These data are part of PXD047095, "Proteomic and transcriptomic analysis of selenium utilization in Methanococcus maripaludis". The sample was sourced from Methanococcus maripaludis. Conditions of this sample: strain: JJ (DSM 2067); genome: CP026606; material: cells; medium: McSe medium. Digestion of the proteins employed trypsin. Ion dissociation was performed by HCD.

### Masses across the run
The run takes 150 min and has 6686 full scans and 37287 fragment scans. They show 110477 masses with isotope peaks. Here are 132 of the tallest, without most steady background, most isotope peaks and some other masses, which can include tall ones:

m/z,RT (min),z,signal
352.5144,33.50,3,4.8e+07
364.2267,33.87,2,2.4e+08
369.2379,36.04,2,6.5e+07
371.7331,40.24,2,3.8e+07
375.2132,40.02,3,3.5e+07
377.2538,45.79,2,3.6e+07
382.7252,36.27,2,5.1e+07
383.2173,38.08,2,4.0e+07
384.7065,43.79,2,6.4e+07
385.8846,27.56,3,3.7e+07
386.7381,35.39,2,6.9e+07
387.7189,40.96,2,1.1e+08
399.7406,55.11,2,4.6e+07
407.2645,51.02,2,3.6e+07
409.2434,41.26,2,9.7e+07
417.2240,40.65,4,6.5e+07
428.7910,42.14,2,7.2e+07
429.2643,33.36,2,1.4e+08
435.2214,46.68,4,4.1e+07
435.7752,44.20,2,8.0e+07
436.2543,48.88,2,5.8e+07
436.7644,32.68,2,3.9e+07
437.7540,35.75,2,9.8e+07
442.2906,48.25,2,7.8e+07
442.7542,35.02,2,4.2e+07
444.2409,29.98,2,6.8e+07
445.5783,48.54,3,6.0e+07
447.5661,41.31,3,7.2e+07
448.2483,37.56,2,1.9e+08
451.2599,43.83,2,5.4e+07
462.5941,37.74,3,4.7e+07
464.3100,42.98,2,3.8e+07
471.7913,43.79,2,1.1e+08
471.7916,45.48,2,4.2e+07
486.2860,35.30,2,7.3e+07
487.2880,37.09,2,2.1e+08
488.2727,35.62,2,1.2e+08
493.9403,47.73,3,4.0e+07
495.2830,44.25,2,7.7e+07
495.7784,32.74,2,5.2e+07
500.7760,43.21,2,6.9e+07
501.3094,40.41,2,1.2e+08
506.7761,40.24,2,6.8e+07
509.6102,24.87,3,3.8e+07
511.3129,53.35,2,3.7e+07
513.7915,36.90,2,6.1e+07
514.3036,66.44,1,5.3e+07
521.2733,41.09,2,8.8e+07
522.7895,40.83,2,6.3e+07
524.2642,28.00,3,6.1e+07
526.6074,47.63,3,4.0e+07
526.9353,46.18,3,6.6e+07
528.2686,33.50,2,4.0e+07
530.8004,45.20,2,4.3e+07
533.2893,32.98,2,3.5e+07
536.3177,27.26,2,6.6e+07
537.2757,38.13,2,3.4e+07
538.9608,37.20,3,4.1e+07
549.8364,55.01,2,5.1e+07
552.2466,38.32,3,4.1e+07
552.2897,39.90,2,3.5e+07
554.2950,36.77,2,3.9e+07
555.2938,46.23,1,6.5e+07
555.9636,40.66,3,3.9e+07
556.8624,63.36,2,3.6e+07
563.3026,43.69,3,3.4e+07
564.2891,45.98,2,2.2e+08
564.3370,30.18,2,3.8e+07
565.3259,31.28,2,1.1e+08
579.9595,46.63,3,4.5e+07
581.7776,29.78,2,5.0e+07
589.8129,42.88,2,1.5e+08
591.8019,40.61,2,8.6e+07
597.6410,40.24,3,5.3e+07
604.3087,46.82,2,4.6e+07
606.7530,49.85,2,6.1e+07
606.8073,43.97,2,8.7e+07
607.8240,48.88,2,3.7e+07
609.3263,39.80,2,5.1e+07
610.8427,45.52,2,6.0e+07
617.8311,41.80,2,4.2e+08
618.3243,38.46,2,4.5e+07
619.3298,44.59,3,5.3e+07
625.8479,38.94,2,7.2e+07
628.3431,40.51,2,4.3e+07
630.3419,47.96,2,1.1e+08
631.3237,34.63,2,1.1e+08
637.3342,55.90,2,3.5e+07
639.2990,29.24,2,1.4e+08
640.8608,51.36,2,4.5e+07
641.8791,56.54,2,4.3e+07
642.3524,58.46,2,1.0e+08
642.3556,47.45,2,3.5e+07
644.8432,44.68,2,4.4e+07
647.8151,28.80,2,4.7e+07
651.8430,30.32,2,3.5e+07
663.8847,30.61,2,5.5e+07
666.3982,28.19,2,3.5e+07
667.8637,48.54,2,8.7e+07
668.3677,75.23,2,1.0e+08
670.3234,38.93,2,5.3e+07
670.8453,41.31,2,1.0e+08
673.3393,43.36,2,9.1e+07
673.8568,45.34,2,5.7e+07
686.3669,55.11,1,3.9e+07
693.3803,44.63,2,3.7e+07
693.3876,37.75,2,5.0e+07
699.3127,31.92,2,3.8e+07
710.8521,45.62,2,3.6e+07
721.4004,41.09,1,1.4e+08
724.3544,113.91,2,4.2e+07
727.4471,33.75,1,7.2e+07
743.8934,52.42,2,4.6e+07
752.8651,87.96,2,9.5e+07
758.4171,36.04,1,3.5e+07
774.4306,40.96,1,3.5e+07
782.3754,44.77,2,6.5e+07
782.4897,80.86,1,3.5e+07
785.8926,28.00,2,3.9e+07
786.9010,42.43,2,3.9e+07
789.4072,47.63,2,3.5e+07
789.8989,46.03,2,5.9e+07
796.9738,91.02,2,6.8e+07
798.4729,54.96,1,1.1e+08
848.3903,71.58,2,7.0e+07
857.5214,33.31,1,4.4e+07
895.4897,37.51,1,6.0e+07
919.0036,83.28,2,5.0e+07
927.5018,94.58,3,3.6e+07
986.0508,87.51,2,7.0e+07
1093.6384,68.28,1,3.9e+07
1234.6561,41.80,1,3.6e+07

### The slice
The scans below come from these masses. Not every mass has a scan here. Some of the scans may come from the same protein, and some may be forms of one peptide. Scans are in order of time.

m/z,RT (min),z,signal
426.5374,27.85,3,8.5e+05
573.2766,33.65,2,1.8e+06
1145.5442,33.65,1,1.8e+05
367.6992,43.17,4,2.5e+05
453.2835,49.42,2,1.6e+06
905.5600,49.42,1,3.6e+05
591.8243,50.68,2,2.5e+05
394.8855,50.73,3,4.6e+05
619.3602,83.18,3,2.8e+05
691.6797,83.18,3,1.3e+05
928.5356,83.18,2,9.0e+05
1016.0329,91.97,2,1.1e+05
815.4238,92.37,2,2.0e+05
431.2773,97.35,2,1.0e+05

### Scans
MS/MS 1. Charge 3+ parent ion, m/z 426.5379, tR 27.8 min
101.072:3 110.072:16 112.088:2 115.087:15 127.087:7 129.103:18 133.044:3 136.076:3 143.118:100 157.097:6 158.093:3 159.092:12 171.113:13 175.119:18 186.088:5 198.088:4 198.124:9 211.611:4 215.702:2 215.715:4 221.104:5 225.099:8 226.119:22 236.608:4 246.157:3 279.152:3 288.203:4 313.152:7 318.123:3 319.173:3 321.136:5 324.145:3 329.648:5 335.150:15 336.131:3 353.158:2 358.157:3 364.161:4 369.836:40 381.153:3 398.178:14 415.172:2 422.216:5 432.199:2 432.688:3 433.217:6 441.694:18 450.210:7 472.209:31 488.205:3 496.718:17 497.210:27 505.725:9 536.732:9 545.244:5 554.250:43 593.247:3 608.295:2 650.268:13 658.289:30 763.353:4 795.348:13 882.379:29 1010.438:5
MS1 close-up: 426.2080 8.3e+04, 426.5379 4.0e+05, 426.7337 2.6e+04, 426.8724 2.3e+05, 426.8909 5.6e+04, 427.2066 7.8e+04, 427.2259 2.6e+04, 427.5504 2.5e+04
What it could be:
1) GIPQSHWHC(cam)R | secure, 99%
Protein: tRNA pseudouridine synthase Pus10 (pus10, A0A8T4H5E1)
Interpreted peaks: [(175.119, "y1"), (335.150, "y2"), (472.209, "y3"), (236.608, "y3²⁺"), (658.289, "y4"), (329.648, "y4²⁺"), (795.348, "y5"), (398.178, "y5²⁺"), (882.379, "y6"), (441.694, "y6²⁺"), (1010.438, "y7"), (505.725, "y7²⁺"), (554.250, "y8²⁺"), (369.836, "y8³⁺"), (171.113, "b2"), (158.093, "y1-NH3"), (318.123, "y2-NH3"), (321.136, "y4-NH3²⁺"), (432.688, "y6-H2O²⁺"), (496.718, "y7-H2O²⁺"), (497.210, "y7-NH3²⁺"), (545.244, "y8-H2O²⁺"), (143.118, "a2"), (198.124, "internal PQ-CO"), (225.099, "internal SH"), (226.119, "internal PQ"), (313.152, "internal PQS"), (324.145, "internal HW"), (353.158, "internal QSH"), (450.210, "internal PQSH"), (101.072, "imm. Q"), (110.072, "imm. H"), (112.088, "imm. R-NH3"), (133.044, "imm. C(cam)"), (159.092, "imm. W")]

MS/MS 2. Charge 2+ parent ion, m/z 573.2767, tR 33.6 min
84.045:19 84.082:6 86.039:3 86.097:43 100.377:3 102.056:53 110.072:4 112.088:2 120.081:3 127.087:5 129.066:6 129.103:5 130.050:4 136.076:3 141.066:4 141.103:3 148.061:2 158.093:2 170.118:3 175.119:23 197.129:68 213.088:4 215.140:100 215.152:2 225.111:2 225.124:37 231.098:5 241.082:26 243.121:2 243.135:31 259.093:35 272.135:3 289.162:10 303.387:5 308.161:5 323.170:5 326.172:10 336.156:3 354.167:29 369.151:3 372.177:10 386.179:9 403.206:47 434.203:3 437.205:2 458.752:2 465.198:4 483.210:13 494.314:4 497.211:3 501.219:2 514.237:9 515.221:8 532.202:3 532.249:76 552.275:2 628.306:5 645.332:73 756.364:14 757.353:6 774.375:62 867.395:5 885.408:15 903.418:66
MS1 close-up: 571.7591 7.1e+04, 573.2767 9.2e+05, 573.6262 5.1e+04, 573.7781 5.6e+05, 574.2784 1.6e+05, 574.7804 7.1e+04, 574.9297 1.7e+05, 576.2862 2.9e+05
What it could be:
1) ELEELENNR | secure, 99%
Protein: Protein G-related albumin-binding (GA) module domain-containing protein (HNP85_001675, A0A7J9S0X6)
Interpreted peaks: [(175.119, "y1"), (289.162, "y2"), (403.206, "y3"), (532.249, "y4"), (645.332, "y5"), (323.170, "y5²⁺"), (774.375, "y6"), (903.418, "y7"), (243.135, "b2"), (372.177, "b3"), (501.219, "b4"), (158.093, "y1-NH3"), (272.135, "y2-NH3"), (386.179, "y3-NH3"), (514.237, "y4-H2O"), (515.221, "y4-NH3"), (628.306, "y5-NH3"), (756.364, "y6-H2O"), (757.353, "y6-NH3"), (885.408, "y7-H2O"), (225.124, "b2-H2O"), (354.167, "b3-H2O"), (483.210, "b4-H2O"), (102.056, "a1"), (215.140, "a2"), (231.098, "internal EE-CO"), (241.082, "internal EE-H2O"), (259.093, "internal EE"), (84.045, "imm. E-H2O"), (86.097, "imm. L/I"), (112.088, "imm. R-NH3")]

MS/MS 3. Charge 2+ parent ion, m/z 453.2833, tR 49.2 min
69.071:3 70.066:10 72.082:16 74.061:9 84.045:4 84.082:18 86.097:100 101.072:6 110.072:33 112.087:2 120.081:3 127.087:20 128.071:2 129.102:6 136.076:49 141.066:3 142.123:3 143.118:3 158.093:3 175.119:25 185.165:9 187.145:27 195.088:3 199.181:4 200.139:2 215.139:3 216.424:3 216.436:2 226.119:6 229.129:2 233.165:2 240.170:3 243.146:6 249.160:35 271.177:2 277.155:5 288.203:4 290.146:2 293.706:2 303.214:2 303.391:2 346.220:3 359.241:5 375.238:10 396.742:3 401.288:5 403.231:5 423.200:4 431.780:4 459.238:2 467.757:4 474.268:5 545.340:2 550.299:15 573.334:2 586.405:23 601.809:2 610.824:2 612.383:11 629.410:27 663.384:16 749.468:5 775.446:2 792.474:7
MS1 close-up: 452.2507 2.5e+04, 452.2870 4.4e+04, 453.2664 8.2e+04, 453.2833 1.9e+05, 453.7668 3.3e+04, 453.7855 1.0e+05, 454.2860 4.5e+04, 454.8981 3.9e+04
What it could be:
1) LYGK(carb)LIR | probable, 90%
Protein: tRNA pseudouridine synthase Pus10 (pus10, A0A8T4H5E1)
Interpreted peaks: [(175.119, "y1"), (288.203, "y2"), (401.288, "y3"), (629.410, "y5"), (792.474, "y6"), (396.742, "y6²⁺"), (277.155, "b2"), (158.093, "y1-NH3"), (271.177, "y2-NH3"), (612.383, "y5-NH3"), (775.446, "y6-NH3"), (249.160, "a2"), (229.129, "internal GK(carb)"), (86.097, "imm. L/I"), (112.087, "imm. R-NH3"), (136.076, "imm. Y")]

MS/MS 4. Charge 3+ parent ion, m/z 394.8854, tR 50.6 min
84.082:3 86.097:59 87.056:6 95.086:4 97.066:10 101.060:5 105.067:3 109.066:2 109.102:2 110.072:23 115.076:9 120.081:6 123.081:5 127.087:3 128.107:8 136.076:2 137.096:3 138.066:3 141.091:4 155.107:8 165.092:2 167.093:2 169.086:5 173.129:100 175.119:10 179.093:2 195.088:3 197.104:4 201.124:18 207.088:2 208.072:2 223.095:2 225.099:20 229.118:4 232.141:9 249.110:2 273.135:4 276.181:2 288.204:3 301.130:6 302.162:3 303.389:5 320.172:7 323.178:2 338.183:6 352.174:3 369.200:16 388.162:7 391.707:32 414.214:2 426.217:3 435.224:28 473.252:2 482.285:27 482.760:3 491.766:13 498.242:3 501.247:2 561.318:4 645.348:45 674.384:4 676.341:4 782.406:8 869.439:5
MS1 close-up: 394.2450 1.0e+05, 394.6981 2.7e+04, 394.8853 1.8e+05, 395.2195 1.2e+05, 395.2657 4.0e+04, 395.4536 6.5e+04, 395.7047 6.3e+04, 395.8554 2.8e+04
What it could be:
1) SIISHYLHGR | secure, 99%
Protein: 4Fe-4S binding protein (H0S71_02905, A0A2L1CC73)
Interpreted peaks: [(175.119, "y1"), (232.141, "y2"), (369.200, "y3"), (482.285, "y4"), (645.348, "y5"), (323.178, "y5²⁺"), (782.406, "y6"), (391.707, "y6²⁺"), (869.439, "y7"), (435.224, "y7²⁺"), (491.766, "y8²⁺"), (201.124, "b2"), (352.174, "y3-NH3"), (426.217, "y7-H2O²⁺"), (482.760, "y8-H2O²⁺"), (173.129, "a2"), (167.093, "internal HG-CO"), (195.088, "internal HG"), (197.104, "internal SH-CO"), (207.088, "internal SH-H2O"), (225.099, "internal SH"), (273.135, "internal HY-CO"), (301.130, "internal HY"), (320.172, "internal ISH-H2O"), (338.183, "internal ISH"), (388.162, "internal SHY"), (414.214, "internal HYL"), (501.247, "internal ISHY"), (86.097, "imm. L/I"), (110.072, "imm. H"), (136.076, "imm. Y")]

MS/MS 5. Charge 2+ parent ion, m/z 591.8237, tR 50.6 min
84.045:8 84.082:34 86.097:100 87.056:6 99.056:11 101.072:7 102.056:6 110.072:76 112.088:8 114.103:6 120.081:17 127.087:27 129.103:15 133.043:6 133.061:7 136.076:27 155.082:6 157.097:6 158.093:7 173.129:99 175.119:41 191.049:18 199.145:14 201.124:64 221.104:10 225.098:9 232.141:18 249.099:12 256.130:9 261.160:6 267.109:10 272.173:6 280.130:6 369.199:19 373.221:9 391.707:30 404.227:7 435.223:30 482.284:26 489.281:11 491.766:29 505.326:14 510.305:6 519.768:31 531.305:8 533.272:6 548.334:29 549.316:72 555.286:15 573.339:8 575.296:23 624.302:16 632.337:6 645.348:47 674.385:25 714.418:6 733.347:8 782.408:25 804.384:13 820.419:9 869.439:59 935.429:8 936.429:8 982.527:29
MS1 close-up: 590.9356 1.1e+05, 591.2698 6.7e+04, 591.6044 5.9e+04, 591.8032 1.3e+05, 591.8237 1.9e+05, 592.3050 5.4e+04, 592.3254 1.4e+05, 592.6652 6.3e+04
The same neutral mass as scan 4, at another charge and at about the same time. Shared peaks include scan 4's y3, y4, y5, y6, y6²⁺, y7, y7²⁺ and y8²⁺.
What it could be:
1) SIISHYLHGR | secure, 99%
Protein: 4Fe-4S binding protein (H0S71_02905, A0A2L1CC73)
Interpreted peaks: [(175.119, "y1"), (232.141, "y2"), (369.199, "y3"), (482.284, "y4"), (645.348, "y5"), (782.408, "y6"), (391.707, "y6²⁺"), (869.439, "y7"), (435.223, "y7²⁺"), (982.527, "y8"), (491.766, "y8²⁺"), (201.124, "b2"), (158.093, "y1-NH3"), (173.129, "a2"), (225.098, "internal SH"), (86.097, "imm. L/I"), (110.072, "imm. H"), (112.088, "imm. R-NH3"), (136.076, "imm. Y")]
Apparently also in the isolation window: EHDAFVHMGDVEGATR/3 at m/z 590.94, with b2 267.109, y4 404.227, y5 533.272, y6 632.337, y8 804.384, y9 935.429

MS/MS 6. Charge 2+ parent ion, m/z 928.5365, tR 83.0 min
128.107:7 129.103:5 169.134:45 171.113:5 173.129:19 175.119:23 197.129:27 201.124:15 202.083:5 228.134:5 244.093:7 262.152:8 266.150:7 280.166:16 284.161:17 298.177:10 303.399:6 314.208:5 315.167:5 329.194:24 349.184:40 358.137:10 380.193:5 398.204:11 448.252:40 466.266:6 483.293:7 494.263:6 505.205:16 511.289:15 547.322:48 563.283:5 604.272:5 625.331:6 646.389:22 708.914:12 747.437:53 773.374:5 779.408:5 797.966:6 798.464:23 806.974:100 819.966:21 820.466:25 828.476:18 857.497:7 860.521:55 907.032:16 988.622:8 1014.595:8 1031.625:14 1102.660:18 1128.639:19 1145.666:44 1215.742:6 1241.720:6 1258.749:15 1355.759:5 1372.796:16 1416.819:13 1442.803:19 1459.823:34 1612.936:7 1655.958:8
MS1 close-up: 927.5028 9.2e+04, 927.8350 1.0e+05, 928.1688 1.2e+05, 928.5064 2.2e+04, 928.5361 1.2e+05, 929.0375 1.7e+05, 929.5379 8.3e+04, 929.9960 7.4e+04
What it could be:
1) VTPVSNLNK(carb)LTVVVSSR | probable, 90%
Protein: Protein G-related albumin-binding (GA) module domain-containing protein (HNP85_001675, A0A7J9S0X6)
Interpreted peaks: [(175.119, "y1"), (262.152, "y2"), (349.184, "y3"), (448.252, "y4"), (547.322, "y5"), (646.389, "y6"), (747.437, "y7"), (860.521, "y8"), (1031.625, "y9"), (1145.666, "y10"), (1258.749, "y11"), (1372.796, "y12"), (1459.823, "y13"), (1655.958, "y15"), (828.476, "y15²⁺"), (201.124, "b2"), (298.177, "b3"), (797.966, "b15²⁺"), (1014.595, "y9-NH3"), (1128.639, "y10-NH3"), (1241.720, "y11-NH3"), (1355.759, "y12-NH3"), (1442.803, "y13-NH3"), (819.966, "y15-NH3²⁺"), (280.166, "b3-H2O"), (466.266, "b5-H2O"), (173.129, "a2"), (169.134, "internal PV-CO"), (197.129, "internal PV"), (202.083, "internal SN"), (228.134, "internal NL"), (266.150, "internal PVS-H2O"), (284.161, "internal PVS"), (314.208, "internal LTV"), (315.167, "internal SNL"), (398.204, "internal PVSN"), (511.289, "internal PVSNL"), (625.331, "internal PVSNLN"), (820.466, "y15-NH3²⁺+i")]

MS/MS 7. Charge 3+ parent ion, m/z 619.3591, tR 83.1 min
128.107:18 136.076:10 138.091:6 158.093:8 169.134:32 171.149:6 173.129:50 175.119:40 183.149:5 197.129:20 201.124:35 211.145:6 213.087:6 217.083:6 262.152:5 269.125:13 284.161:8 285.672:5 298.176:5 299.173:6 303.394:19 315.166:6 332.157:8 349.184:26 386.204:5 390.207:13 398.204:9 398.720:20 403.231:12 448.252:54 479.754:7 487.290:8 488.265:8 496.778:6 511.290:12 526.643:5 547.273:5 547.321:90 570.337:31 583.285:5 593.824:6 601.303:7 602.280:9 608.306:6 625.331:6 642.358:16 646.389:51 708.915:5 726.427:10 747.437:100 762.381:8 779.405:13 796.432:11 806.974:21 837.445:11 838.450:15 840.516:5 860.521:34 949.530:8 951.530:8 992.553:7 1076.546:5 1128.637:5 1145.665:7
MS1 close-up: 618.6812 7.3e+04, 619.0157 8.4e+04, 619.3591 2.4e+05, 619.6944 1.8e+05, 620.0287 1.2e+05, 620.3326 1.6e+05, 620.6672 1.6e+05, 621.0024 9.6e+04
The same neutral mass as scan 6, in a different charge state and at about the same time. The peaks in common include scan 6's y2, y3, y4, y5, y6, y7, y8 and y10.
What it could be:
1) VTPVSNLNK(carb)LTVVVSSR | probable, 90%
Protein: Protein G-related albumin-binding (GA) module domain-containing protein (HNP85_001675, A0A7J9S0X6)
Interpreted peaks: [(175.119, "y1"), (262.152, "y2"), (349.184, "y3"), (448.252, "y4"), (547.321, "y5"), (646.389, "y6"), (747.437, "y7"), (860.521, "y8"), (1145.665, "y10"), (201.124, "b2"), (298.176, "b3"), (158.093, "y1-NH3"), (332.157, "y3-NH3"), (1128.637, "y10-NH3"), (173.129, "a2"), (169.134, "internal PV-CO"), (197.129, "internal PV"), (284.161, "internal PVS"), (315.166, "internal SNL"), (398.204, "internal PVSN"), (511.290, "internal PVSNL"), (625.331, "internal PVSNLN")]

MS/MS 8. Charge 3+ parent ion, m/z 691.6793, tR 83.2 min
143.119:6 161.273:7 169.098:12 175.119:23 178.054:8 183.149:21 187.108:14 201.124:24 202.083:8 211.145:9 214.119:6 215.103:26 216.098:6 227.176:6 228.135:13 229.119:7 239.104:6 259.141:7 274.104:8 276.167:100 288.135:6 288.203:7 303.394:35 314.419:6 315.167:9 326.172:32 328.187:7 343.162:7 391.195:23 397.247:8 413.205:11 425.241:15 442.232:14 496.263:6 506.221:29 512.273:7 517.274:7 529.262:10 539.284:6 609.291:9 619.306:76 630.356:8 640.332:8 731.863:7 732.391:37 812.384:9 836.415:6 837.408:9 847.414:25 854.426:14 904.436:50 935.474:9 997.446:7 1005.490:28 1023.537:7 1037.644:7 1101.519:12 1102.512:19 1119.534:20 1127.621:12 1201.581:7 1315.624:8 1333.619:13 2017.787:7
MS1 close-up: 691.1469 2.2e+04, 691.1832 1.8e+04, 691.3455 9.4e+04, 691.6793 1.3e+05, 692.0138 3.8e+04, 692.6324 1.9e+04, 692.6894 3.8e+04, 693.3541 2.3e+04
What it could be:
1) VDINSPIDVNTGDILDDTR as its M+1 isotope | secure, 99%
Protein: Phosphoglycerate kinase (pgk, P62423)
Interpreted peaks: [(175.119, "y1"), (276.167, "y2"), (391.195, "y3"), (506.221, "y4"), (619.306, "y5"), (732.391, "y6"), (847.414, "y7"), (904.436, "y8"), (1005.490, "y9"), (1119.534, "y10"), (1333.619, "y12"), (215.103, "b2"), (328.187, "b3"), (442.232, "b4"), (529.262, "b5"), (854.426, "b8"), (259.141, "y2-NH3"), (1101.519, "y10-H2O"), (1102.512, "y10-NH3"), (1201.581, "y11-NH3"), (1315.624, "y12-H2O"), (609.291, "b6-NH3"), (836.415, "b8-H2O"), (837.408, "b8-NH3"), (935.474, "b9-H2O"), (187.108, "a2"), (183.149, "internal PI-CO"), (201.124, "internal DI-CO"), (202.083, "internal NS"), (211.145, "internal PI"), (214.119, "internal VN"), (216.098, "internal NT"), (227.176, "internal IL"), (228.135, "internal IN"), (229.119, "internal DI"), (274.104, "internal TGD"), (315.167, "internal INS"), (326.172, "internal PID"), (343.162, "internal DIN"), (413.205, "internal SPID"), (425.241, "internal PIDV"), (539.284, "internal PIDVN"), (640.332, "internal PIDVNT")]

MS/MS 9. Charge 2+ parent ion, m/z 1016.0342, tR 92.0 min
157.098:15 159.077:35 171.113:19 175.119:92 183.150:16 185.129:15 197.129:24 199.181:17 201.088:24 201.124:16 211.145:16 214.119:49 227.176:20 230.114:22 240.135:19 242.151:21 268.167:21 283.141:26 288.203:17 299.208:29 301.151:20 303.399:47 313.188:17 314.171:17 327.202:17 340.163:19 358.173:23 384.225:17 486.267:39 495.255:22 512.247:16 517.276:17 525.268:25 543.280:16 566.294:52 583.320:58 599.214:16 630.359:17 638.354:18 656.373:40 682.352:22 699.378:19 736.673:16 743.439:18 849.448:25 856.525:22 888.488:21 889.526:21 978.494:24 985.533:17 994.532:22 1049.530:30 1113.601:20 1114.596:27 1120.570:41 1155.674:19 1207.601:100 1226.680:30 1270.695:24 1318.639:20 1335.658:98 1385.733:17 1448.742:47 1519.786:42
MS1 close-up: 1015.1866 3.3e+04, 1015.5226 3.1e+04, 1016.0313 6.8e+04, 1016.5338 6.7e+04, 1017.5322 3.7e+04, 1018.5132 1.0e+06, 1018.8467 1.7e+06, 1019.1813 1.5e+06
What it could be:
1) EAILAM(ox)DN(deam)GEIILLENVR as its M+1 isotope | favoured, 75%
Protein: Phosphoglycerate kinase (pgk, P62423), if the peptide is right
Interpreted peaks: [(175.119, "y1"), (517.276, "y4"), (630.359, "y5"), (743.439, "y6"), (856.525, "y7"), (1155.674, "y10"), (1270.695, "y11"), (1385.733, "y12"), (201.088, "b2"), (314.171, "b3")]

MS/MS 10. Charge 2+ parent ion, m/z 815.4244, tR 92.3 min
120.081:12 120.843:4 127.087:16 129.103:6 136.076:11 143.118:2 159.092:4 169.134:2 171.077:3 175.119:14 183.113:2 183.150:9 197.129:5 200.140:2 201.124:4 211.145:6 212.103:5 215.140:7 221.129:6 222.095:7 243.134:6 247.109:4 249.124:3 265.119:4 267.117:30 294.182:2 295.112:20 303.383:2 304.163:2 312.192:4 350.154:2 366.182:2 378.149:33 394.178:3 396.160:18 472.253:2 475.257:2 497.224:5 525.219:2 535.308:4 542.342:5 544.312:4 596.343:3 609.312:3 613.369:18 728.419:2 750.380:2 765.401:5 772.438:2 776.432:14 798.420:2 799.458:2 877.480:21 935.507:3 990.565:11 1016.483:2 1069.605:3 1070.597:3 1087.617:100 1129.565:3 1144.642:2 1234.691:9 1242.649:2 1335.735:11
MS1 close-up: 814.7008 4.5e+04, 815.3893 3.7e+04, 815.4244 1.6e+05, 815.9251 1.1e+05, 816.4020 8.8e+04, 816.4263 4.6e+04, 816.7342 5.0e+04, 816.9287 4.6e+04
What it could be:
1) MYTFPLTYPVIER | secure, 99%
Protein: Uncharacterized protein (H0S71_07200, A0A8T4H418)
Interpreted peaks: [(175.119, "y1"), (304.163, "y2"), (613.369, "y5"), (776.432, "y6"), (877.480, "y7"), (990.565, "y8"), (1087.617, "y9"), (544.312, "y9²⁺"), (1234.691, "y10"), (1335.735, "y11"), (295.112, "b2"), (396.160, "b3"), (596.343, "y5-NH3"), (1069.605, "y9-H2O"), (1070.597, "y9-NH3"), (535.308, "y9-H2O²⁺"), (378.149, "b3-H2O"), (525.219, "b4-H2O"), (267.117, "a2"), (169.134, "internal PV-CO"), (183.150, "internal PL-CO"), (197.129, "internal PV"), (211.145, "internal PL"), (215.140, "internal LT"), (221.129, "internal TF-CO"), (243.134, "internal IE"), (247.109, "internal YT-H2O"), (249.124, "internal TF"), (265.119, "internal YT"), (294.182, "internal PLT-H2O"), (312.192, "internal PLT"), (475.257, "internal PLTY"), (120.081, "imm. F"), (136.076, "imm. Y")]

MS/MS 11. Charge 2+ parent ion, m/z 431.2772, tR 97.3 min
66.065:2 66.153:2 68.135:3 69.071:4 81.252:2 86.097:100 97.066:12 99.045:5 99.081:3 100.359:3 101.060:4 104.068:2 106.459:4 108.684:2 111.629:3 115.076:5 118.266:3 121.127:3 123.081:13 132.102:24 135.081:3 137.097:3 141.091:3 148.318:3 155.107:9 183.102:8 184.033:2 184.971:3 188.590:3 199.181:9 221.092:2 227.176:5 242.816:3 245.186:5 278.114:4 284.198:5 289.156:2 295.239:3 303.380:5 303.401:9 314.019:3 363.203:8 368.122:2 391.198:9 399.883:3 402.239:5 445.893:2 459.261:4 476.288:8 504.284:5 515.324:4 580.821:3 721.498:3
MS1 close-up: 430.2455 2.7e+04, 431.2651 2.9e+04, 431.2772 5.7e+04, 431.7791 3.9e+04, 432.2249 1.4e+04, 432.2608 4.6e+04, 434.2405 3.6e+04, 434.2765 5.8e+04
What it could be:
1) LIGYGIIL | uncertain, 60%
Protein: Translation initiation factor 2 subunit gamma (eif2g, Q6LXY6), if the peptide is right
Interpreted peaks: [(132.102, "y1"), (245.186, "y2"), (227.176, "b2"), (284.198, "b3"), (504.284, "b5"), (199.181, "a2"), (476.288, "a5"), (221.092, "internal GY"), (278.114, "internal GYG"), (391.198, "internal IGYG"), (86.097, "imm. L/I")]

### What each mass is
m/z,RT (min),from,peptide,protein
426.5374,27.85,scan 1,GIPQSHWHC(cam)R,pus10
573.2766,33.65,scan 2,ELEELENNR,Protein G-related albumin-binding (GA) module domain-containing protein (A0A7J9S0X6)
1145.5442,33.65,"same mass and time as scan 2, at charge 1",ELEELENNR,Protein G-related albumin-binding (GA) module domain-containing protein (A0A7J9S0X6)
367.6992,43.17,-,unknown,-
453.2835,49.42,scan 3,LYGK(carb)LIR,pus10
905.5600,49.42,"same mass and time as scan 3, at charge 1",LYGK(carb)LIR,pus10
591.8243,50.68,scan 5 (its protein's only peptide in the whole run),SIISHYLHGR,4Fe-4S binding protein (A0A2L1CC73) (rests on one peptide)
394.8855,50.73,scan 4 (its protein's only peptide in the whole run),SIISHYLHGR,4Fe-4S binding protein (A0A2L1CC73) (rests on one peptide)
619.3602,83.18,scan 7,VTPVSNLNK(carb)LTVVVSSR,Protein G-related albumin-binding (GA) module domain-containing protein (A0A7J9S0X6)
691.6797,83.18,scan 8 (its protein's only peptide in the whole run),VDINSPIDVNTGDILDDTR as its M+1 isotope,pgk (rests on one peptide)
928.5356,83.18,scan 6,VTPVSNLNK(carb)LTVVVSSR,Protein G-related albumin-binding (GA) module domain-containing protein (A0A7J9S0X6)
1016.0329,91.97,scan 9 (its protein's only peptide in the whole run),EAILAM(ox)DN(deam)GEIILLENVR as its M+1 isotope (uncertain),"pgk, if the peptide is right (rests on one peptide)"
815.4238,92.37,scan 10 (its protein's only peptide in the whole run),MYTFPLTYPVIER,Uncharacterized protein (A0A8T4H418) (rests on one peptide)
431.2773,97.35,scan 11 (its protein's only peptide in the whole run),LIGYGIIL (uncertain),"eif2g, if the peptide is right (rests on one peptide)"

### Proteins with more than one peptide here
- Scans 1 and 3: 2 peptides of tRNA pseudouridine synthase Pus10 (pus10, A0A8T4H5E1). These scans cover residues 21-27 and 235-244 of its 470 residues.
- Scans 2, 6 and 7: 2 peptides of Protein G-related albumin-binding (GA) module domain-containing protein (HNP85_001675, A0A7J9S0X6). These scans cover residues 55-63 and 218-234 of its 382 residues.